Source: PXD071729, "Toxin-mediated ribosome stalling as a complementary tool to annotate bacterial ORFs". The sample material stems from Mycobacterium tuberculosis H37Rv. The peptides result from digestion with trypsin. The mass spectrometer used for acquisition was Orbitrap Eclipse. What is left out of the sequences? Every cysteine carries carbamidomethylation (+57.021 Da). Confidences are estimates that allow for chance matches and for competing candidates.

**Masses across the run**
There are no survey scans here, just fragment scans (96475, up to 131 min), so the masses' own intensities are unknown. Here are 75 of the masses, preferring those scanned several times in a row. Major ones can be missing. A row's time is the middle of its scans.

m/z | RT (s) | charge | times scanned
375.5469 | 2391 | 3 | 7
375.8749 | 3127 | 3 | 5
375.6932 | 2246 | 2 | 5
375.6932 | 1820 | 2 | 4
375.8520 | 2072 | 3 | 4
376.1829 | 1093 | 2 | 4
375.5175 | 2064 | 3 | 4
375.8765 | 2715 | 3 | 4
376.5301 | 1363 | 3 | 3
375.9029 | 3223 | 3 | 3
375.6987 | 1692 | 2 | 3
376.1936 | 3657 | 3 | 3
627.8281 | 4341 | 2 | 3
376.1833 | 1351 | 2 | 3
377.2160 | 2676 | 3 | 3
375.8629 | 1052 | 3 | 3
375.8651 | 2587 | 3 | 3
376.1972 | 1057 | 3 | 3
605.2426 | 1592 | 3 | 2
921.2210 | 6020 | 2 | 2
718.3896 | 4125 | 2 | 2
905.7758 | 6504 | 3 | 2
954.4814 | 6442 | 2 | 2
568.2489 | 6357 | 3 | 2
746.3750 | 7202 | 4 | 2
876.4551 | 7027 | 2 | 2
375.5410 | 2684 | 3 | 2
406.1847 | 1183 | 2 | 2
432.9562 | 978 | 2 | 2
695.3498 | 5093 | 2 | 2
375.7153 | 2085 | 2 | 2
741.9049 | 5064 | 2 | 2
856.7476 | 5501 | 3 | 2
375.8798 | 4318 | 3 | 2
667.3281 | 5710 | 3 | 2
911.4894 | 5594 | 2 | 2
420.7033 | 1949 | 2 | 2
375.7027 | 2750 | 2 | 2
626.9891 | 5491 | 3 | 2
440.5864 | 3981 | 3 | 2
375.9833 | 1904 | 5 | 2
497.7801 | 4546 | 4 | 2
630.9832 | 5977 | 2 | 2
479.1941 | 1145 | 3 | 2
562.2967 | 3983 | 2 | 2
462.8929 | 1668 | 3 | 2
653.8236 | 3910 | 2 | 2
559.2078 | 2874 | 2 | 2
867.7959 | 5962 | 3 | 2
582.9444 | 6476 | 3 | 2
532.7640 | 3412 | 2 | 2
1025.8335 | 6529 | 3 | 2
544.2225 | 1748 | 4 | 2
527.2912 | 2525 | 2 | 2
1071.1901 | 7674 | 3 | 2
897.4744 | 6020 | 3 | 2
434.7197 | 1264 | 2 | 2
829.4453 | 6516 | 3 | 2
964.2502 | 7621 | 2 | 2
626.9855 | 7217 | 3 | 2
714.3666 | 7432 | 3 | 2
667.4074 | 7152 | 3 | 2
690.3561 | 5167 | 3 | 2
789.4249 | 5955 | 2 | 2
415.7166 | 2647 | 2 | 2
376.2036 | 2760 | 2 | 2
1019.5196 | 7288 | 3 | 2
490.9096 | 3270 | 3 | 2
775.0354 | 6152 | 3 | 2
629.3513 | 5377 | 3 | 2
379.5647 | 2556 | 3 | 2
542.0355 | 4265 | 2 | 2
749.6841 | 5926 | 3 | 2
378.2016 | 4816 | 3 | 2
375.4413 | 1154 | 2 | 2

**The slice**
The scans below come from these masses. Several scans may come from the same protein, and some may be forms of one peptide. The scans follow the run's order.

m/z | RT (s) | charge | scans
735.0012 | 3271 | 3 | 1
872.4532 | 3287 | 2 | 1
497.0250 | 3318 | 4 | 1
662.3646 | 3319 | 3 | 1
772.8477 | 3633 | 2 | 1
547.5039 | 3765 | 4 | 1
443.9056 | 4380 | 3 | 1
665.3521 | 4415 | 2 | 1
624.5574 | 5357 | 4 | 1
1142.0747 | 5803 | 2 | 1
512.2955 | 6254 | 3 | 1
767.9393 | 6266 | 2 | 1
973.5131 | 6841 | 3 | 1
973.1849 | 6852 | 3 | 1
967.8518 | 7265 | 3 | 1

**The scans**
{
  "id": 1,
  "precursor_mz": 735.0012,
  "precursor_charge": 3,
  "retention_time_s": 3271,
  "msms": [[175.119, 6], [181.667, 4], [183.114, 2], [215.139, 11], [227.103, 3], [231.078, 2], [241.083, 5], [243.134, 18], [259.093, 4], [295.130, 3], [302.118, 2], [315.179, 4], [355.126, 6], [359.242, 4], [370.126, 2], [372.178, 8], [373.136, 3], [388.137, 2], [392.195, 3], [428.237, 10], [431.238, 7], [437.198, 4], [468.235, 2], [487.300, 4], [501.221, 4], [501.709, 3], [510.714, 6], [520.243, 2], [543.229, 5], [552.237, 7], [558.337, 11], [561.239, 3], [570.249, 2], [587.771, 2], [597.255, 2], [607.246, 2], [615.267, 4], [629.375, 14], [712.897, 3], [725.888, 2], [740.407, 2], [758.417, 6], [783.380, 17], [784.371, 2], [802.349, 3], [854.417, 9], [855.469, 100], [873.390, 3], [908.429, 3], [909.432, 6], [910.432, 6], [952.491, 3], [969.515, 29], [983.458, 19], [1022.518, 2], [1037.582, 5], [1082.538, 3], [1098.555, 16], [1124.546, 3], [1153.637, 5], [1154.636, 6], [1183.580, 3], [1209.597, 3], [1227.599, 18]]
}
Plausible peptides:
- ESHPHDVAM(+15.99)TVEAPNYYAR: 90%
Source protein: Inosine-5'-monophosphate dehydrogenase (guaB, P9WKI7)
Assignments: 175.119 y1; 392.195 y6^2; 437.198 b8^2; 501.709 b9-H2O^2; 510.714 b9^2; 552.237 b10-H2O^2; 561.239 b10^2; 570.249 b5-H2O; 783.380 y6; 802.349 b7; 854.417 y7; 873.390 b8; 983.458 y8; 1082.538 y9; 1183.580 y10
Probable second peptide in the scan: TGRPLIGINDGAGAR (2+, m/z 734.41): 315.179 b3; 431.238 y5; 1037.582 b10; 1153.637 y12

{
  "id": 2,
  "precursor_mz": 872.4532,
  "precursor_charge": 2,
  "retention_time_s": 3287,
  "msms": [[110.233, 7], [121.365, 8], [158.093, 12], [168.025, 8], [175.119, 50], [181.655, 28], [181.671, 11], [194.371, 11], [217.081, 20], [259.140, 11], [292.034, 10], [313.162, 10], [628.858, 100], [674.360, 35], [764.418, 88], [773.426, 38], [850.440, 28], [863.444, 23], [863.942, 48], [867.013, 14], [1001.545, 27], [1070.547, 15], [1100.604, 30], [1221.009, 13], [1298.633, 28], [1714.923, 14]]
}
Plausible peptides:
- SEVGDRVEVVGGNVATR: 99%
Source protein: Inosine-5'-monophosphate dehydrogenase (guaB, P9WKI7)
Assignments: 158.093 y1-NH3; 175.119 y1; 217.081 b2; 259.140 y2-NH3; 628.858 y12^2; 674.360 y7; 764.418 y15^2; 773.426 y8; 863.444 p-H2O^2; 863.942 p-NH3^2; 1001.545 y10; 1070.547 b10; 1100.604 y11; 1298.633 b13

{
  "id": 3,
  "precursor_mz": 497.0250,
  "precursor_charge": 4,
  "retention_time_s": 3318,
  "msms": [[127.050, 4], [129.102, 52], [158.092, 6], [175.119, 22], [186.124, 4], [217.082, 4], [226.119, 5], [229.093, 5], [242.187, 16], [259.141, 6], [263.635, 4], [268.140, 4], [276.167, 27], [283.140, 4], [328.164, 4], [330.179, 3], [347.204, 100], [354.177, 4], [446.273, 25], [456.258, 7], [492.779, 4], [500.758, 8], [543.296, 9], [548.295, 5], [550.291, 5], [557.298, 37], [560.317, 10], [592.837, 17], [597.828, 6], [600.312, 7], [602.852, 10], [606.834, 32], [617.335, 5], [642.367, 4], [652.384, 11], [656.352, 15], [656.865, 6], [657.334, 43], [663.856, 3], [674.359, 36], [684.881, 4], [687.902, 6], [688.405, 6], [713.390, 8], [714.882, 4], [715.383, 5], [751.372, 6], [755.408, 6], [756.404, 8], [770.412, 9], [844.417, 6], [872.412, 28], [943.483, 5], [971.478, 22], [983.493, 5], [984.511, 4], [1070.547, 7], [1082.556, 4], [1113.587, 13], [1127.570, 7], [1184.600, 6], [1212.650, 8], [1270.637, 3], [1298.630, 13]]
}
Plausible peptides:
- LKSEVGDRVEVVGGNVATR: 98%
Source protein: Inosine-5'-monophosphate dehydrogenase (guaB, P9WKI7)
Assignments: 158.092 y1-NH3; 175.119 y1; 217.082 int SE; 229.093 int GGN; 242.187 b2; 259.141 y2-NH3; 276.167 y2; 328.164 int VGGN; 330.179 y3-NH3; 347.204 y3; 446.273 y4; 492.779 b9^2; 548.295 b10-H2O^2; 557.298 b10^2; 560.317 y5; 597.828 b11-H2O^2; 600.312 y6-NH3; 606.834 b11^2; 617.335 y6; 656.352 y7-H2O; 657.334 y7-NH3; 674.359 y7; 684.881 b13^2; 713.390 b14^2; 714.882 y14^2; 715.383 y14^2+i; 756.404 y8-NH3; 770.412 b15^2; 984.511 y10-NH3; 1113.587 b10; 1212.650 b11

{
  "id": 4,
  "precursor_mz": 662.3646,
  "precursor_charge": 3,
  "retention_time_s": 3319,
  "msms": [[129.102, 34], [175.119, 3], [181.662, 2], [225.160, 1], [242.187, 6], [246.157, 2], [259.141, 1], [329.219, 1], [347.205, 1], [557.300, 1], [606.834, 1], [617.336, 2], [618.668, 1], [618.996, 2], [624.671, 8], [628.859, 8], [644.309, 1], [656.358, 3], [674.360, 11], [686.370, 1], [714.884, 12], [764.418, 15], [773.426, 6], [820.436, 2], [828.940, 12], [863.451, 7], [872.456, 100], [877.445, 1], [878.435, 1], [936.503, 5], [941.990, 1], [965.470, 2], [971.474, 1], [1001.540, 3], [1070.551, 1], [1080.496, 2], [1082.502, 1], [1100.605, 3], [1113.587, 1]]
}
The same neutral mass as scan 3, at another charge and at about the same time. The peaks in common include that scan's b10, b10^2, b11^2, y1, y3, y6, y7 and y14^2.
Plausible peptides:
- LKSEVGDRVEVVGGNVATR: 99%
Source protein: Inosine-5'-monophosphate dehydrogenase (guaB, P9WKI7)
Assignments: 175.119 y1; 225.160 b2-NH3; 242.187 b2; 259.141 y2-NH3; 329.219 b3; 347.205 y3; 557.300 b10^2; 606.834 b11^2; 617.336 y6; 624.671 y18^3; 628.859 y12^2; 674.360 y7; 686.370 y13^2; 714.884 y14^2; 764.418 y15^2; 773.426 y8; 828.940 y16^2; 863.451 y17-H2O^2; 872.456 y17^2; 936.503 y18^2; 1001.540 y10; 1100.605 y11; 1113.587 b10

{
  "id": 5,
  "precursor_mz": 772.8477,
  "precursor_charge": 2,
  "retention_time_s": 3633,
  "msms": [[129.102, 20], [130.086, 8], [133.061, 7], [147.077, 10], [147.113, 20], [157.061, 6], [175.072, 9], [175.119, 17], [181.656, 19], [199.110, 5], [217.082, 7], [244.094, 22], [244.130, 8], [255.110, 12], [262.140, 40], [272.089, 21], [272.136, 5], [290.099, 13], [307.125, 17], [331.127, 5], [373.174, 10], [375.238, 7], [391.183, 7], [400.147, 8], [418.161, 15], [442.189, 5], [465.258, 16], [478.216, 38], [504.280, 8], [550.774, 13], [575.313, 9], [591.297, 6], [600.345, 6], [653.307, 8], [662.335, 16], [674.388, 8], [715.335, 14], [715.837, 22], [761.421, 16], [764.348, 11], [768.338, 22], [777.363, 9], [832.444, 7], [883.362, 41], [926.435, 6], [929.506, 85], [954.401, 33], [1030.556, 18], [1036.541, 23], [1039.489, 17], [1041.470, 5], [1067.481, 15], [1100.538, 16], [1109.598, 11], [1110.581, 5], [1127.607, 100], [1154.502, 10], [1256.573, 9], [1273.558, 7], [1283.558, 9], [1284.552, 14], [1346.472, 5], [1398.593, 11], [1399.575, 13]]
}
Plausible peptides:
- DRYFADDALSEDK: 99%
Source protein: Inosine-5'-monophosphate dehydrogenase (guaB, P9WKI7)
Assignments: 129.102 y1-H2O; 130.086 y1-NH3; 147.113 y1; 244.130 y2-H2O; 255.110 b2-NH3; 262.140 y2; 272.136 b2; 373.174 y3-H2O; 391.183 y3; 442.189 b7^2; 478.216 y4; 591.297 y5; 653.307 b5; 662.335 y6; 715.335 y12^2; 715.837 y12^2+i; 768.338 b6; 777.363 y7; 883.362 b7; 954.401 b8; 1039.489 a9; 1067.481 b9; 1154.502 b10; 1273.558 y11; 1283.558 b11; 1398.593 b12
Probable second peptide in the scan: SSDQPTPASVAETVR (2+, m/z 772.88): 175.072 b2; 175.119 y1; 290.099 b3; 375.238 y3; 504.280 y4; 575.313 y5; 674.388 y6; 761.421 y7; 929.506 y9; 1030.556 y10; 1127.607 y11

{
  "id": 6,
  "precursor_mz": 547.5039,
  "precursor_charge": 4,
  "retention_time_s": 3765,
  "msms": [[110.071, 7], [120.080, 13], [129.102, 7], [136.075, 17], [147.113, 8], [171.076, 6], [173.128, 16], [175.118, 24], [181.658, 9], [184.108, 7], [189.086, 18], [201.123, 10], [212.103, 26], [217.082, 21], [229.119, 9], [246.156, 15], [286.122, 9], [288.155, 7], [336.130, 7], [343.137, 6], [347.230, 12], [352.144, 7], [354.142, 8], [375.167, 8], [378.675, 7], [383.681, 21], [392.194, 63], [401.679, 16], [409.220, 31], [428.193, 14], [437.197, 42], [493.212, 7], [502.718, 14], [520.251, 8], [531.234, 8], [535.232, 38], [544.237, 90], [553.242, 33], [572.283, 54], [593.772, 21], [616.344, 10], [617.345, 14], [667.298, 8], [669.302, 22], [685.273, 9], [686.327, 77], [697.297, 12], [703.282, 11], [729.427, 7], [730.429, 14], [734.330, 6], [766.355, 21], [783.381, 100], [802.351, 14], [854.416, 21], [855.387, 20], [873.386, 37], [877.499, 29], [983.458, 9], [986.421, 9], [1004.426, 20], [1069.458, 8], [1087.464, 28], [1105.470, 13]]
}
Relative to scan 1, the neutral mass is about 16.00 Da lighter. Recurring here: scan 1's b7, b8, b8^2, y1, y6, y6^2, y7 and y8. Shifted by that mass, divided by the ion's charge: scan 1's b9^2 to 502.718, b10^2 to 553.242.
Plausible peptides:
- ESHPHDVAMTVEAPNYYAR: 99%
Source protein: Inosine-5'-monophosphate dehydrogenase (guaB, P9WKI7)
Assignments: 110.071 immonium H; 136.075 immonium Y; 173.128 int TV-CO; 175.118 y1; 184.108 int PN-CO; 189.086 a2; 201.123 int TV; 212.103 int PN; 217.082 b2; 229.119 int VE; 246.156 y2; 336.130 b3-H2O; 343.137 b6-H2O^2; 352.144 b6^2; 354.142 b3; 375.167 int PNY; 383.681 y6-NH3^2; 392.194 y6^2; 401.679 b7^2; 409.220 y3; 428.193 b8-H2O^2; 437.197 b8^2; 502.718 b9^2; 520.251 int PHDVA; 544.237 b10-H2O^2; 553.242 b10^2; 572.283 y4; 593.772 b11-H2O^2; 667.298 b12^2; 669.302 y5-NH3; 685.273 b6-H2O; 686.327 y5; 703.282 b6; 766.355 y6-NH3; 783.381 y6; 802.351 b7; 854.416 y7; 873.386 b8; 983.458 y8; 986.421 b9-H2O; 1004.426 b9; 1087.464 b10-H2O; 1105.470 b10

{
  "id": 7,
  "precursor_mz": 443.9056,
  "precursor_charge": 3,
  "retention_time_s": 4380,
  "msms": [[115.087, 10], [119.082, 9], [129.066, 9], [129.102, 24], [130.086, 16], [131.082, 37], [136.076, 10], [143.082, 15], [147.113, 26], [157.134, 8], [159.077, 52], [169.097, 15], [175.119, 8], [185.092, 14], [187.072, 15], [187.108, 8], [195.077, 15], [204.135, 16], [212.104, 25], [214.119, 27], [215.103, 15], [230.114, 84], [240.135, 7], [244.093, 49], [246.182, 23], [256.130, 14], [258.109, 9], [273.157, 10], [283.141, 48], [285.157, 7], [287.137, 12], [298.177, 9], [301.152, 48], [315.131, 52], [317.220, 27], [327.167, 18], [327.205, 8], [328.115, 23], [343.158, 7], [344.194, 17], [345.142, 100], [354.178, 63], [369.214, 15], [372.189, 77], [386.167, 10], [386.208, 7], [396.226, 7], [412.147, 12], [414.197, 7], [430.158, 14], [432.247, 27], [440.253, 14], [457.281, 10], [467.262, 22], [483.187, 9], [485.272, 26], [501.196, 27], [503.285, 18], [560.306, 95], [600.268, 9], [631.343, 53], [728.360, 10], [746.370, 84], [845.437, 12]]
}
Plausible peptides:
- SAAAALVDAGADAVK: 99%
Source protein: Inosine-5'-monophosphate dehydrogenase (guaB, P9WKI7)
Assignments: 115.087 int AA-CO; 129.066 int AG; 129.102 y1-H2O; 130.086 y1-NH3; 131.082 a2; 143.082 int AA; 147.113 y1; 159.077 b2; 187.072 int DA; 187.108 int VD-CO; 212.104 b3-H2O; 214.119 int AAA; 215.103 int VD; 230.114 b3; 244.093 int DAG; 246.182 y2; 258.109 int ADA; 273.157 a4; 283.141 b4-H2O; 285.157 int AAAA; 301.152 b4; 315.131 int DAGA; 317.220 y3; 327.205 int AAAL; 344.194 a5; 354.178 b5-H2O; 372.189 b5; 432.247 y4; 457.281 a6; 467.262 b6-H2O; 485.272 b6; 503.285 y5; 560.306 y6; 631.343 y7; 728.360 y8-H2O; 746.370 y8; 845.437 y9

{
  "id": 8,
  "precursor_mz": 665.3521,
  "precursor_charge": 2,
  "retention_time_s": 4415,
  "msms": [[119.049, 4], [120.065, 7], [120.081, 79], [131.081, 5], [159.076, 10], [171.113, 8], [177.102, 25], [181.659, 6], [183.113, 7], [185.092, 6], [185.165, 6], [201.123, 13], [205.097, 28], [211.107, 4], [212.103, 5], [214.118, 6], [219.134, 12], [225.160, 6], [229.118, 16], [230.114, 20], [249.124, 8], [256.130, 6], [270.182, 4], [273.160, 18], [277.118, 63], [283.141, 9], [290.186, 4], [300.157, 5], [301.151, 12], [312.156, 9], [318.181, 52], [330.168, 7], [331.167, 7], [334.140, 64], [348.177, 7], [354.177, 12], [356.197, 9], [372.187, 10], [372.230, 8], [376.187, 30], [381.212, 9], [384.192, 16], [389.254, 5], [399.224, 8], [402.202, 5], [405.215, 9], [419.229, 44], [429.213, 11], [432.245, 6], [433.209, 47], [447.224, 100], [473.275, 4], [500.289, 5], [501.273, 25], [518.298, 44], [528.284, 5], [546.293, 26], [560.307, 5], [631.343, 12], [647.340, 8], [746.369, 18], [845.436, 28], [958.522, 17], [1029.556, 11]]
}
The same neutral mass as scan 7, at another charge. Recurring here: scan 7's b3, b4, b5, y4, y6, y7, y8 and y9.
Plausible peptides:
- SAAAALVDAGADAVK: 99%
Source protein: Inosine-5'-monophosphate dehydrogenase (guaB, P9WKI7)
Assignments: 131.081 a2; 159.076 b2; 212.103 b3-H2O; 230.114 b3; 283.141 b4-H2O; 301.151 b4; 354.177 b5-H2O; 372.187 b5; 432.245 y4; 560.307 y6; 631.343 y7; 746.369 y8; 845.436 y9; 958.522 y10; 1029.556 y11

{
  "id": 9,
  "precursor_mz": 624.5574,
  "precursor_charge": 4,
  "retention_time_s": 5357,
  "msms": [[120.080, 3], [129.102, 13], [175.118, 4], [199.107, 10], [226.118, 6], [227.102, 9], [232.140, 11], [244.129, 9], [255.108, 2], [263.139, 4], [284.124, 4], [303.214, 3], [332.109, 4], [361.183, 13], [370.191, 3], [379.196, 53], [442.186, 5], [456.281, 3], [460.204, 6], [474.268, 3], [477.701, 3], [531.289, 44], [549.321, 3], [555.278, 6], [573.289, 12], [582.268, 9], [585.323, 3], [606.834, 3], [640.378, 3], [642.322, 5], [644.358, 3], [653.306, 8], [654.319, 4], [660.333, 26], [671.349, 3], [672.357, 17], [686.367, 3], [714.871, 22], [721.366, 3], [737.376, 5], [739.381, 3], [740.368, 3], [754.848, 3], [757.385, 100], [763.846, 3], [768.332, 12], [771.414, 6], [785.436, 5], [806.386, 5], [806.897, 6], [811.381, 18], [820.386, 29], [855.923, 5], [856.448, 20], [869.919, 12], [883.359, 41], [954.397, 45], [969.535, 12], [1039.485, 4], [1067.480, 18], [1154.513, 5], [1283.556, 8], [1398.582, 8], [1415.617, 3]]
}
Relative to scan 5, this peptide measures about 950.52 Da heavier. The peaks in common include scan 5's b6, b7, b7^2, b8, b9, b10, b11 and b12.
Plausible peptides:
- DRYFADDALSEDKLVPEGIEGR: 99%
Source protein: Inosine-5'-monophosphate dehydrogenase (guaB, P9WKI7)
Assignments: 120.080 immonium F; 175.118 y1; 199.107 int PE-CO; 227.102 int PE; 232.140 y2; 244.129 int DK; 255.108 b2-NH3; 284.124 int PEG; 332.109 int SED; 361.183 y3; 370.191 y7-H2O^2; 379.196 y7^2; 442.186 b7^2; 456.281 int DKLV; 460.204 int SEDK; 474.268 y4; 477.701 b8^2; 531.289 y5; 549.321 y10^2; 582.268 b4; 606.834 y11^2; 642.322 y6-H2O; 653.306 b5; 660.333 y6; 671.349 y12^2; 714.871 y13^2; 739.381 y7-H2O; 757.385 y7; 763.846 b13^2; 768.332 b6; 771.414 y14^2; 811.381 b14-H2O^2; 820.386 b14^2; 856.448 y8; 869.919 b15^2; 883.359 b7; 954.397 b8; 969.535 y9; 1039.485 a9; 1067.480 b9; 1154.513 b10; 1283.556 b11; 1398.582 b12

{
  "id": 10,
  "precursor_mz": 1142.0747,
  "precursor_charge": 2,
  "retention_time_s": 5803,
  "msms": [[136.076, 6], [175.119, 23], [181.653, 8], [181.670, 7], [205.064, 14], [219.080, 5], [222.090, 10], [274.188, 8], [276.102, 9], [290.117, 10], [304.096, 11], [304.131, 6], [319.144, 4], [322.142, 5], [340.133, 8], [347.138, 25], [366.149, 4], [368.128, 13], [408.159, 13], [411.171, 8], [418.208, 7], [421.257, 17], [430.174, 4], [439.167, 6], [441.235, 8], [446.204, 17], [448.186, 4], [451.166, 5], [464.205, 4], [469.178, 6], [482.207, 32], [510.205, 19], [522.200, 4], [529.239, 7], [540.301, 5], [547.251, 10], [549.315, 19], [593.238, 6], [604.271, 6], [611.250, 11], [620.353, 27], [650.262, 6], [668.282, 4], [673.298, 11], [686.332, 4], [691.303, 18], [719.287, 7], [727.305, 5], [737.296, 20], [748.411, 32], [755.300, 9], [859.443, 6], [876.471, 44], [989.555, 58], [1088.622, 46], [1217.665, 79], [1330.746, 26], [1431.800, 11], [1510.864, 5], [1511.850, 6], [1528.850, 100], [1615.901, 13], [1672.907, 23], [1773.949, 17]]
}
Plausible peptides:
- AAM(+15.99)GYTGSPTIEVLQQAQFVR: 99%
Source protein: Inosine-5'-monophosphate dehydrogenase (guaB, P9WKI7)
Assignments: 136.076 immonium Y; 175.119 y1; 205.064 int M(+15.99)G; 219.080 int AM(+15.99); 274.188 y2; 276.102 int AM(+15.99)G; 290.117 b3; 304.131 int GYT-H2O; 319.144 a4; 322.142 int GYT; 347.138 b4; 368.128 int M(+15.99)GY; 421.257 y3; 439.167 int AM(+15.99)GY; 441.235 int PTIE; 446.204 b5-CH4SO; 469.178 int M(+15.99)GYT; 482.207 a5; 510.205 b5; 540.301 int PTIEV; 547.251 b6-CH4SO; 549.315 y4; 593.238 b6-H2O; 604.271 b7-CH4SO; 611.250 b6; 620.353 y5; 650.262 b7-H2O; 691.303 b8-CH4SO; 727.305 a8; 737.296 b8-H2O; 748.411 y6; 755.300 b8; 859.443 y7-NH3; 876.471 y7; 989.555 y8; 1088.622 y9; 1217.665 y10; 1330.746 y11; 1431.800 y12; 1528.850 y13; 1672.907 y15; 1773.949 y16

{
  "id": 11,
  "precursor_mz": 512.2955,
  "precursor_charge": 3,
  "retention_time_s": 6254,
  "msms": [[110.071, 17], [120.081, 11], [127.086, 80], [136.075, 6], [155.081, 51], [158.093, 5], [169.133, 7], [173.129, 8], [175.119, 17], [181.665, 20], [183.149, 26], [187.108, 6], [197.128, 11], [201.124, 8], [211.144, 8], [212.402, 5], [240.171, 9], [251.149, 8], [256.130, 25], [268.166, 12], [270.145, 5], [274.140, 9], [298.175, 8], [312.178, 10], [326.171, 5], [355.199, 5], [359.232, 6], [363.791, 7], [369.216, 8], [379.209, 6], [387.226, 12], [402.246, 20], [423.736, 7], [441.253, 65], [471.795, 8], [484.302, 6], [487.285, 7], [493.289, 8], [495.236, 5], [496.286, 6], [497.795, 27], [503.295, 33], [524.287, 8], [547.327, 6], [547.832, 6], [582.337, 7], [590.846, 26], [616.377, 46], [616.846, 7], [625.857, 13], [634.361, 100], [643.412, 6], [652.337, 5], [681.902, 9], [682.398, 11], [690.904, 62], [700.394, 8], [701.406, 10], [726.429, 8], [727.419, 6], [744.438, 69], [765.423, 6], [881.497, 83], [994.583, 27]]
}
Plausible peptides:
- GPLSSVIHQLTGGLR: 99%
Source protein: Inosine-5'-monophosphate dehydrogenase (guaB, P9WKI7)
Assignments: 110.071 immonium H; 127.086 a2; 155.081 b2; 158.093 y1-NH3; 173.129 int LS-CO; 175.119 y1; 183.149 int PL-CO; 187.108 int SV; 201.124 int LS; 211.144 int PL; 240.171 a3; 251.149 int IH; 256.130 int SSV-H2O; 268.166 b3; 274.140 int SSV; 298.175 int PLS; 355.199 b4; 379.209 int IHQ; 387.226 int LSSV; 402.246 y4; 441.253 y8^2; 493.289 y14^3; 497.795 y9^2; 503.295 y5; 547.327 y10^2; 547.832 y10^2+i; 582.337 y11-NH3^2; 590.846 y11^2; 616.377 y6; 634.361 y12^2; 681.902 y13-H2O^2; 682.398 y13-H2O^2+i; 690.904 y13^2; 726.429 y7-H2O; 744.438 y7; 881.497 y8; 994.583 y9

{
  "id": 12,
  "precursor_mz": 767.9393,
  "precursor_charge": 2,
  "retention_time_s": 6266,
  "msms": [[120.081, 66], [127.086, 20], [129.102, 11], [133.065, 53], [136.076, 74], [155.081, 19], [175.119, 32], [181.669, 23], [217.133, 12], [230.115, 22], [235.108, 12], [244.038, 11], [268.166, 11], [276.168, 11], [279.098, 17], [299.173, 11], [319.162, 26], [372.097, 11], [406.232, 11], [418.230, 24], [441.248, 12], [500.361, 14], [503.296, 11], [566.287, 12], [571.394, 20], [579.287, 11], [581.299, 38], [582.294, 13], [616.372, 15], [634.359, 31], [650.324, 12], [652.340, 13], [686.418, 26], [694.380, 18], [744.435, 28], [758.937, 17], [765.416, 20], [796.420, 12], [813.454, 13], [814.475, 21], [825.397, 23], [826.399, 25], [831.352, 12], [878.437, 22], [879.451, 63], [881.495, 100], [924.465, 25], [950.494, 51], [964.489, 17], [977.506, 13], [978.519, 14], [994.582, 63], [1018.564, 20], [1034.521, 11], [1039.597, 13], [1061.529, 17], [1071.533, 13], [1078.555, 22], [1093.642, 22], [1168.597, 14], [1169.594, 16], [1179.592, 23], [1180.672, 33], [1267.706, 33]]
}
Same neutral mass as scan 11, at another charge and at about the same time. Shared peaks include that scan's y1, y5, y6, y7, y8, y8^2, y9 and y12^2.
Plausible peptides:
- GPLSSVIHQLTGGLR: 99%
Source protein: Inosine-5'-monophosphate dehydrogenase (guaB, P9WKI7)
Assignments: 127.086 a2; 155.081 b2; 175.119 y1; 268.166 b3; 441.248 y8^2; 503.296 y5; 616.372 y6; 634.359 y12^2; 744.435 y7; 758.937 p-H2O^2; 881.495 y8; 994.582 y9; 1093.642 y10; 1180.672 y11; 1267.706 y12
Probable second peptide in the scan: DGAHVVAIDVESAAENLAETASK (3+, m/z 766.38): 406.232 y4; 579.287 b6; 650.324 b7; 878.437 b9; 977.506 b10

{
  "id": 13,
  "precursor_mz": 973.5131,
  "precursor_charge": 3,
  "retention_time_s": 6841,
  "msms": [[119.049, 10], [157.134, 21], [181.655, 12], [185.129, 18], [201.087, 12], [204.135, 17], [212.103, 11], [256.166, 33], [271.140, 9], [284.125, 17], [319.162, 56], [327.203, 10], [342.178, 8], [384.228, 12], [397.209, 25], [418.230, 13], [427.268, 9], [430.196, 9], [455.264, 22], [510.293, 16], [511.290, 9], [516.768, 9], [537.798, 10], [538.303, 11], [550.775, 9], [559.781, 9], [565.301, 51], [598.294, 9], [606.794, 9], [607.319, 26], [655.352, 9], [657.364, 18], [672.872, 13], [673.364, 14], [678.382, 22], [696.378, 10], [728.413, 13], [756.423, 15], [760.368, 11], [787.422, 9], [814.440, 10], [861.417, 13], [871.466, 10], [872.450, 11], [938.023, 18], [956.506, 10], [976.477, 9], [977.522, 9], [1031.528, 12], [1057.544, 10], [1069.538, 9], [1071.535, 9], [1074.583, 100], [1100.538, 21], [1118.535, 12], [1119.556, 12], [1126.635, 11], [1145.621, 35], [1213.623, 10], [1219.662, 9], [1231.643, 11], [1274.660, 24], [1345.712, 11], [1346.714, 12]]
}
Plausible peptides:
- ALAAGASTAM(+15.99)LGSLLAGTAEAPGELIFVN(+0.98)GK: 99%
Source protein: Inosine-5'-monophosphate dehydrogenase (guaB, P9WKI7)
Assignments: 157.134 a2; 185.129 b2; 201.087 int AE; 204.135 y2; 256.166 b3; 271.140 int AAGA; 284.125 int PGE; 319.162 y3; 327.203 b4; 384.228 b5; 397.209 int PGEL; 418.230 y4; 427.268 a6; 455.264 b6; 510.293 int PGELI; 537.798 y10^2; 538.303 y10^2+i; 565.301 y5; 657.364 int PGELIF; 673.364 y13^2; 678.382 y6; 696.378 b9-H2O; 861.417 b10; 956.506 b11-H2O; 977.522 y9; 1031.528 b12; 1057.544 y10-NH3; 1074.583 y10; 1100.538 b13-H2O; 1118.535 b13; 1145.621 y11; 1213.623 b14-H2O; 1231.643 b14; 1274.660 y12; 1345.712 y13; 1346.714 y13+i

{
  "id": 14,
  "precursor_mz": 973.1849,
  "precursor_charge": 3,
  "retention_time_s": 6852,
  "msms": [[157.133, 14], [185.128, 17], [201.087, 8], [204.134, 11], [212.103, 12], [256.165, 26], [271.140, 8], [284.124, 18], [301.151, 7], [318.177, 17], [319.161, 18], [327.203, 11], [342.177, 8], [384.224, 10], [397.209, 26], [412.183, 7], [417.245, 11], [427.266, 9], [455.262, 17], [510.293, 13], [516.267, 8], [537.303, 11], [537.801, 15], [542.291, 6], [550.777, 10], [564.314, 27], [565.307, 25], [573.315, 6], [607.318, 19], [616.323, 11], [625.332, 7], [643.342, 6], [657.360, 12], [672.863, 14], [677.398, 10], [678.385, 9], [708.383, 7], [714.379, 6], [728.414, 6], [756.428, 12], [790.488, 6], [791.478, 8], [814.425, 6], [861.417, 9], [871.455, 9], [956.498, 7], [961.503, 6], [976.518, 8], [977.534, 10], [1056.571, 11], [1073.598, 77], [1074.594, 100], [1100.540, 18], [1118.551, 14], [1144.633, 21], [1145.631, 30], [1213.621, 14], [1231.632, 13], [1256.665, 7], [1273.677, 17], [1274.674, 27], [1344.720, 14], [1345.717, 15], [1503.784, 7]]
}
Relative to scan 13, this peptide measures about 0.98 Da lighter. The peaks in common include scan 13's b3, b4, b5, b6, b10, b13, b14 and y2. Shifted by that mass: scan 13's y3 to 318.177, y4 to 417.245, y5 to 564.314, y6 to 677.398, y10 to 1073.598.
Plausible peptides:
- ALAAGASTAM(+15.99)LGSLLAGTAEAPGELIFVNGK: 99%
Source protein: Inosine-5'-monophosphate dehydrogenase (guaB, P9WKI7)
Assignments: 157.133 a2; 185.128 b2; 201.087 int AE; 204.134 y2; 256.165 b3; 271.140 int VNG; 284.124 int PGE; 301.151 y3-NH3; 318.177 y3; 327.203 b4; 384.224 b5; 397.209 int PGEL; 417.245 y4; 427.266 a6; 455.262 b6; 510.293 int PGELI; 537.303 y10^2; 537.801 y10^2+i; 542.291 b7; 564.314 y5; 625.332 b8-H2O; 643.342 b8; 657.360 int PGELIF; 672.863 y13^2; 677.398 y6; 714.379 b9; 790.488 y7; 861.417 b10; 1056.571 y10-NH3; 1073.598 y10; 1074.594 y10+i; 1100.540 b13-H2O; 1118.551 b13; 1144.633 y11; 1213.621 b14-H2O; 1231.632 b14; 1273.677 y12; 1344.720 b15; 1345.717 b15+i

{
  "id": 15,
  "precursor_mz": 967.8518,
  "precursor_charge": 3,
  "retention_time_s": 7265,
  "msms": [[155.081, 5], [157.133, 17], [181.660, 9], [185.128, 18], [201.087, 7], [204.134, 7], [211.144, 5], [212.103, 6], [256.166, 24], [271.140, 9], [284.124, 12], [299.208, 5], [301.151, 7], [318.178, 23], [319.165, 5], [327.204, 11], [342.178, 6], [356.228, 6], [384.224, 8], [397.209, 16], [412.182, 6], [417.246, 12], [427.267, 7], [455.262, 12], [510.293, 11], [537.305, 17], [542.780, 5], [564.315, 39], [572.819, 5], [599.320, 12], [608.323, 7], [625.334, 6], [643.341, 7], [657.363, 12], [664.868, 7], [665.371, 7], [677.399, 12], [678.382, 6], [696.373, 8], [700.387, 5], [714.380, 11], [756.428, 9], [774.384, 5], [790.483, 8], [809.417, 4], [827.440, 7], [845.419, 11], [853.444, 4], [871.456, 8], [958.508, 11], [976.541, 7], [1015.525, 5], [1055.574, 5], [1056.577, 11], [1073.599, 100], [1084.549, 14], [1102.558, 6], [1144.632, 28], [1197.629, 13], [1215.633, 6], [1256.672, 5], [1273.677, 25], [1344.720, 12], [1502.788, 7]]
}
Against scan 14, the neutral mass is about 16.00 Da lighter. Shared peaks include that scan's y4, y5, y6, y7, y10, y10^2, y11 and y12. Shifted by that mass: that scan's b10 to 845.419, b13 to 1102.558, b14 to 1215.633.
Plausible peptides:
- ALAAGASTAMLGSLLAGTAEAPGELIFVNGK: 99%
Source protein: Inosine-5'-monophosphate dehydrogenase (guaB, P9WKI7)
Assignments: 155.081 int PG; 157.133 a2; 185.128 b2; 201.087 int AE; 204.134 y2; 256.166 b3; 271.140 int VNG; 284.124 int PGE; 299.208 a4; 301.151 y3-NH3; 318.178 y3; 327.204 b4; 356.228 a5; 384.224 b5; 397.209 int PGEL; 417.246 y4; 427.267 a6; 455.262 b6; 510.293 int PGELI; 537.305 y10^2; 564.315 y5; 572.819 y11^2; 625.334 b8-H2O; 643.341 b8; 657.363 int PGELIF; 677.399 y6; 696.373 b9-H2O; 714.380 b9; 790.483 y7; 845.419 b10; 958.508 b11; 976.541 y9; 1015.525 b12; 1056.577 y10-NH3; 1073.599 y10; 1084.549 b13-H2O; 1102.558 b13; 1144.632 y11; 1197.629 b14-H2O; 1215.633 b14; 1273.677 y12; 1344.720 y13; 1502.788 y15

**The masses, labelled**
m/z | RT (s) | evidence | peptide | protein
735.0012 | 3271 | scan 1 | ESHPHDVAM(+15.99)TVEAPNYYAR | guaB
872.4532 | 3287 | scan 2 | SEVGDRVEVVGGNVATR | guaB
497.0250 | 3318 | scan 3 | LKSEVGDRVEVVGGNVATR | guaB
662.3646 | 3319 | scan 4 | LKSEVGDRVEVVGGNVATR | guaB
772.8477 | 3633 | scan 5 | DRYFADDALSEDK | guaB
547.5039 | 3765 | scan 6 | ESHPHDVAMTVEAPNYYAR | guaB
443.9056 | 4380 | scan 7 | SAAAALVDAGADAVK | guaB
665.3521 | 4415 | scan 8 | SAAAALVDAGADAVK | guaB
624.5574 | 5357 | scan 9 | DRYFADDALSEDKLVPEGIEGR | guaB
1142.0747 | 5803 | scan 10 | AAM(+15.99)GYTGSPTIEVLQQAQFVR | guaB
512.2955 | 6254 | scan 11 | GPLSSVIHQLTGGLR | guaB
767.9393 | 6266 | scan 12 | GPLSSVIHQLTGGLR | guaB
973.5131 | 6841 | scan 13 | ALAAGASTAM(+15.99)LGSLLAGTAEAPGELIFVN(+0.98)GK | guaB
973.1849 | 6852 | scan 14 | ALAAGASTAM(+15.99)LGSLLAGTAEAPGELIFVNGK | guaB
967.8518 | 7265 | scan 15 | ALAAGASTAMLGSLLAGTAEAPGELIFVNGK | guaB

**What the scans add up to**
- Scans 1, 2, 3, 4, 5, 6, 7, 8, 9, 10, 11, 12, 13, 14 and 15: 9 peptides of Inosine-5'-monophosphate dehydrogenase (guaB, P9WKI7). These scans cover residues 299-332, 386-416, 442-463, 468-503 and 511-529 of its 529 residues.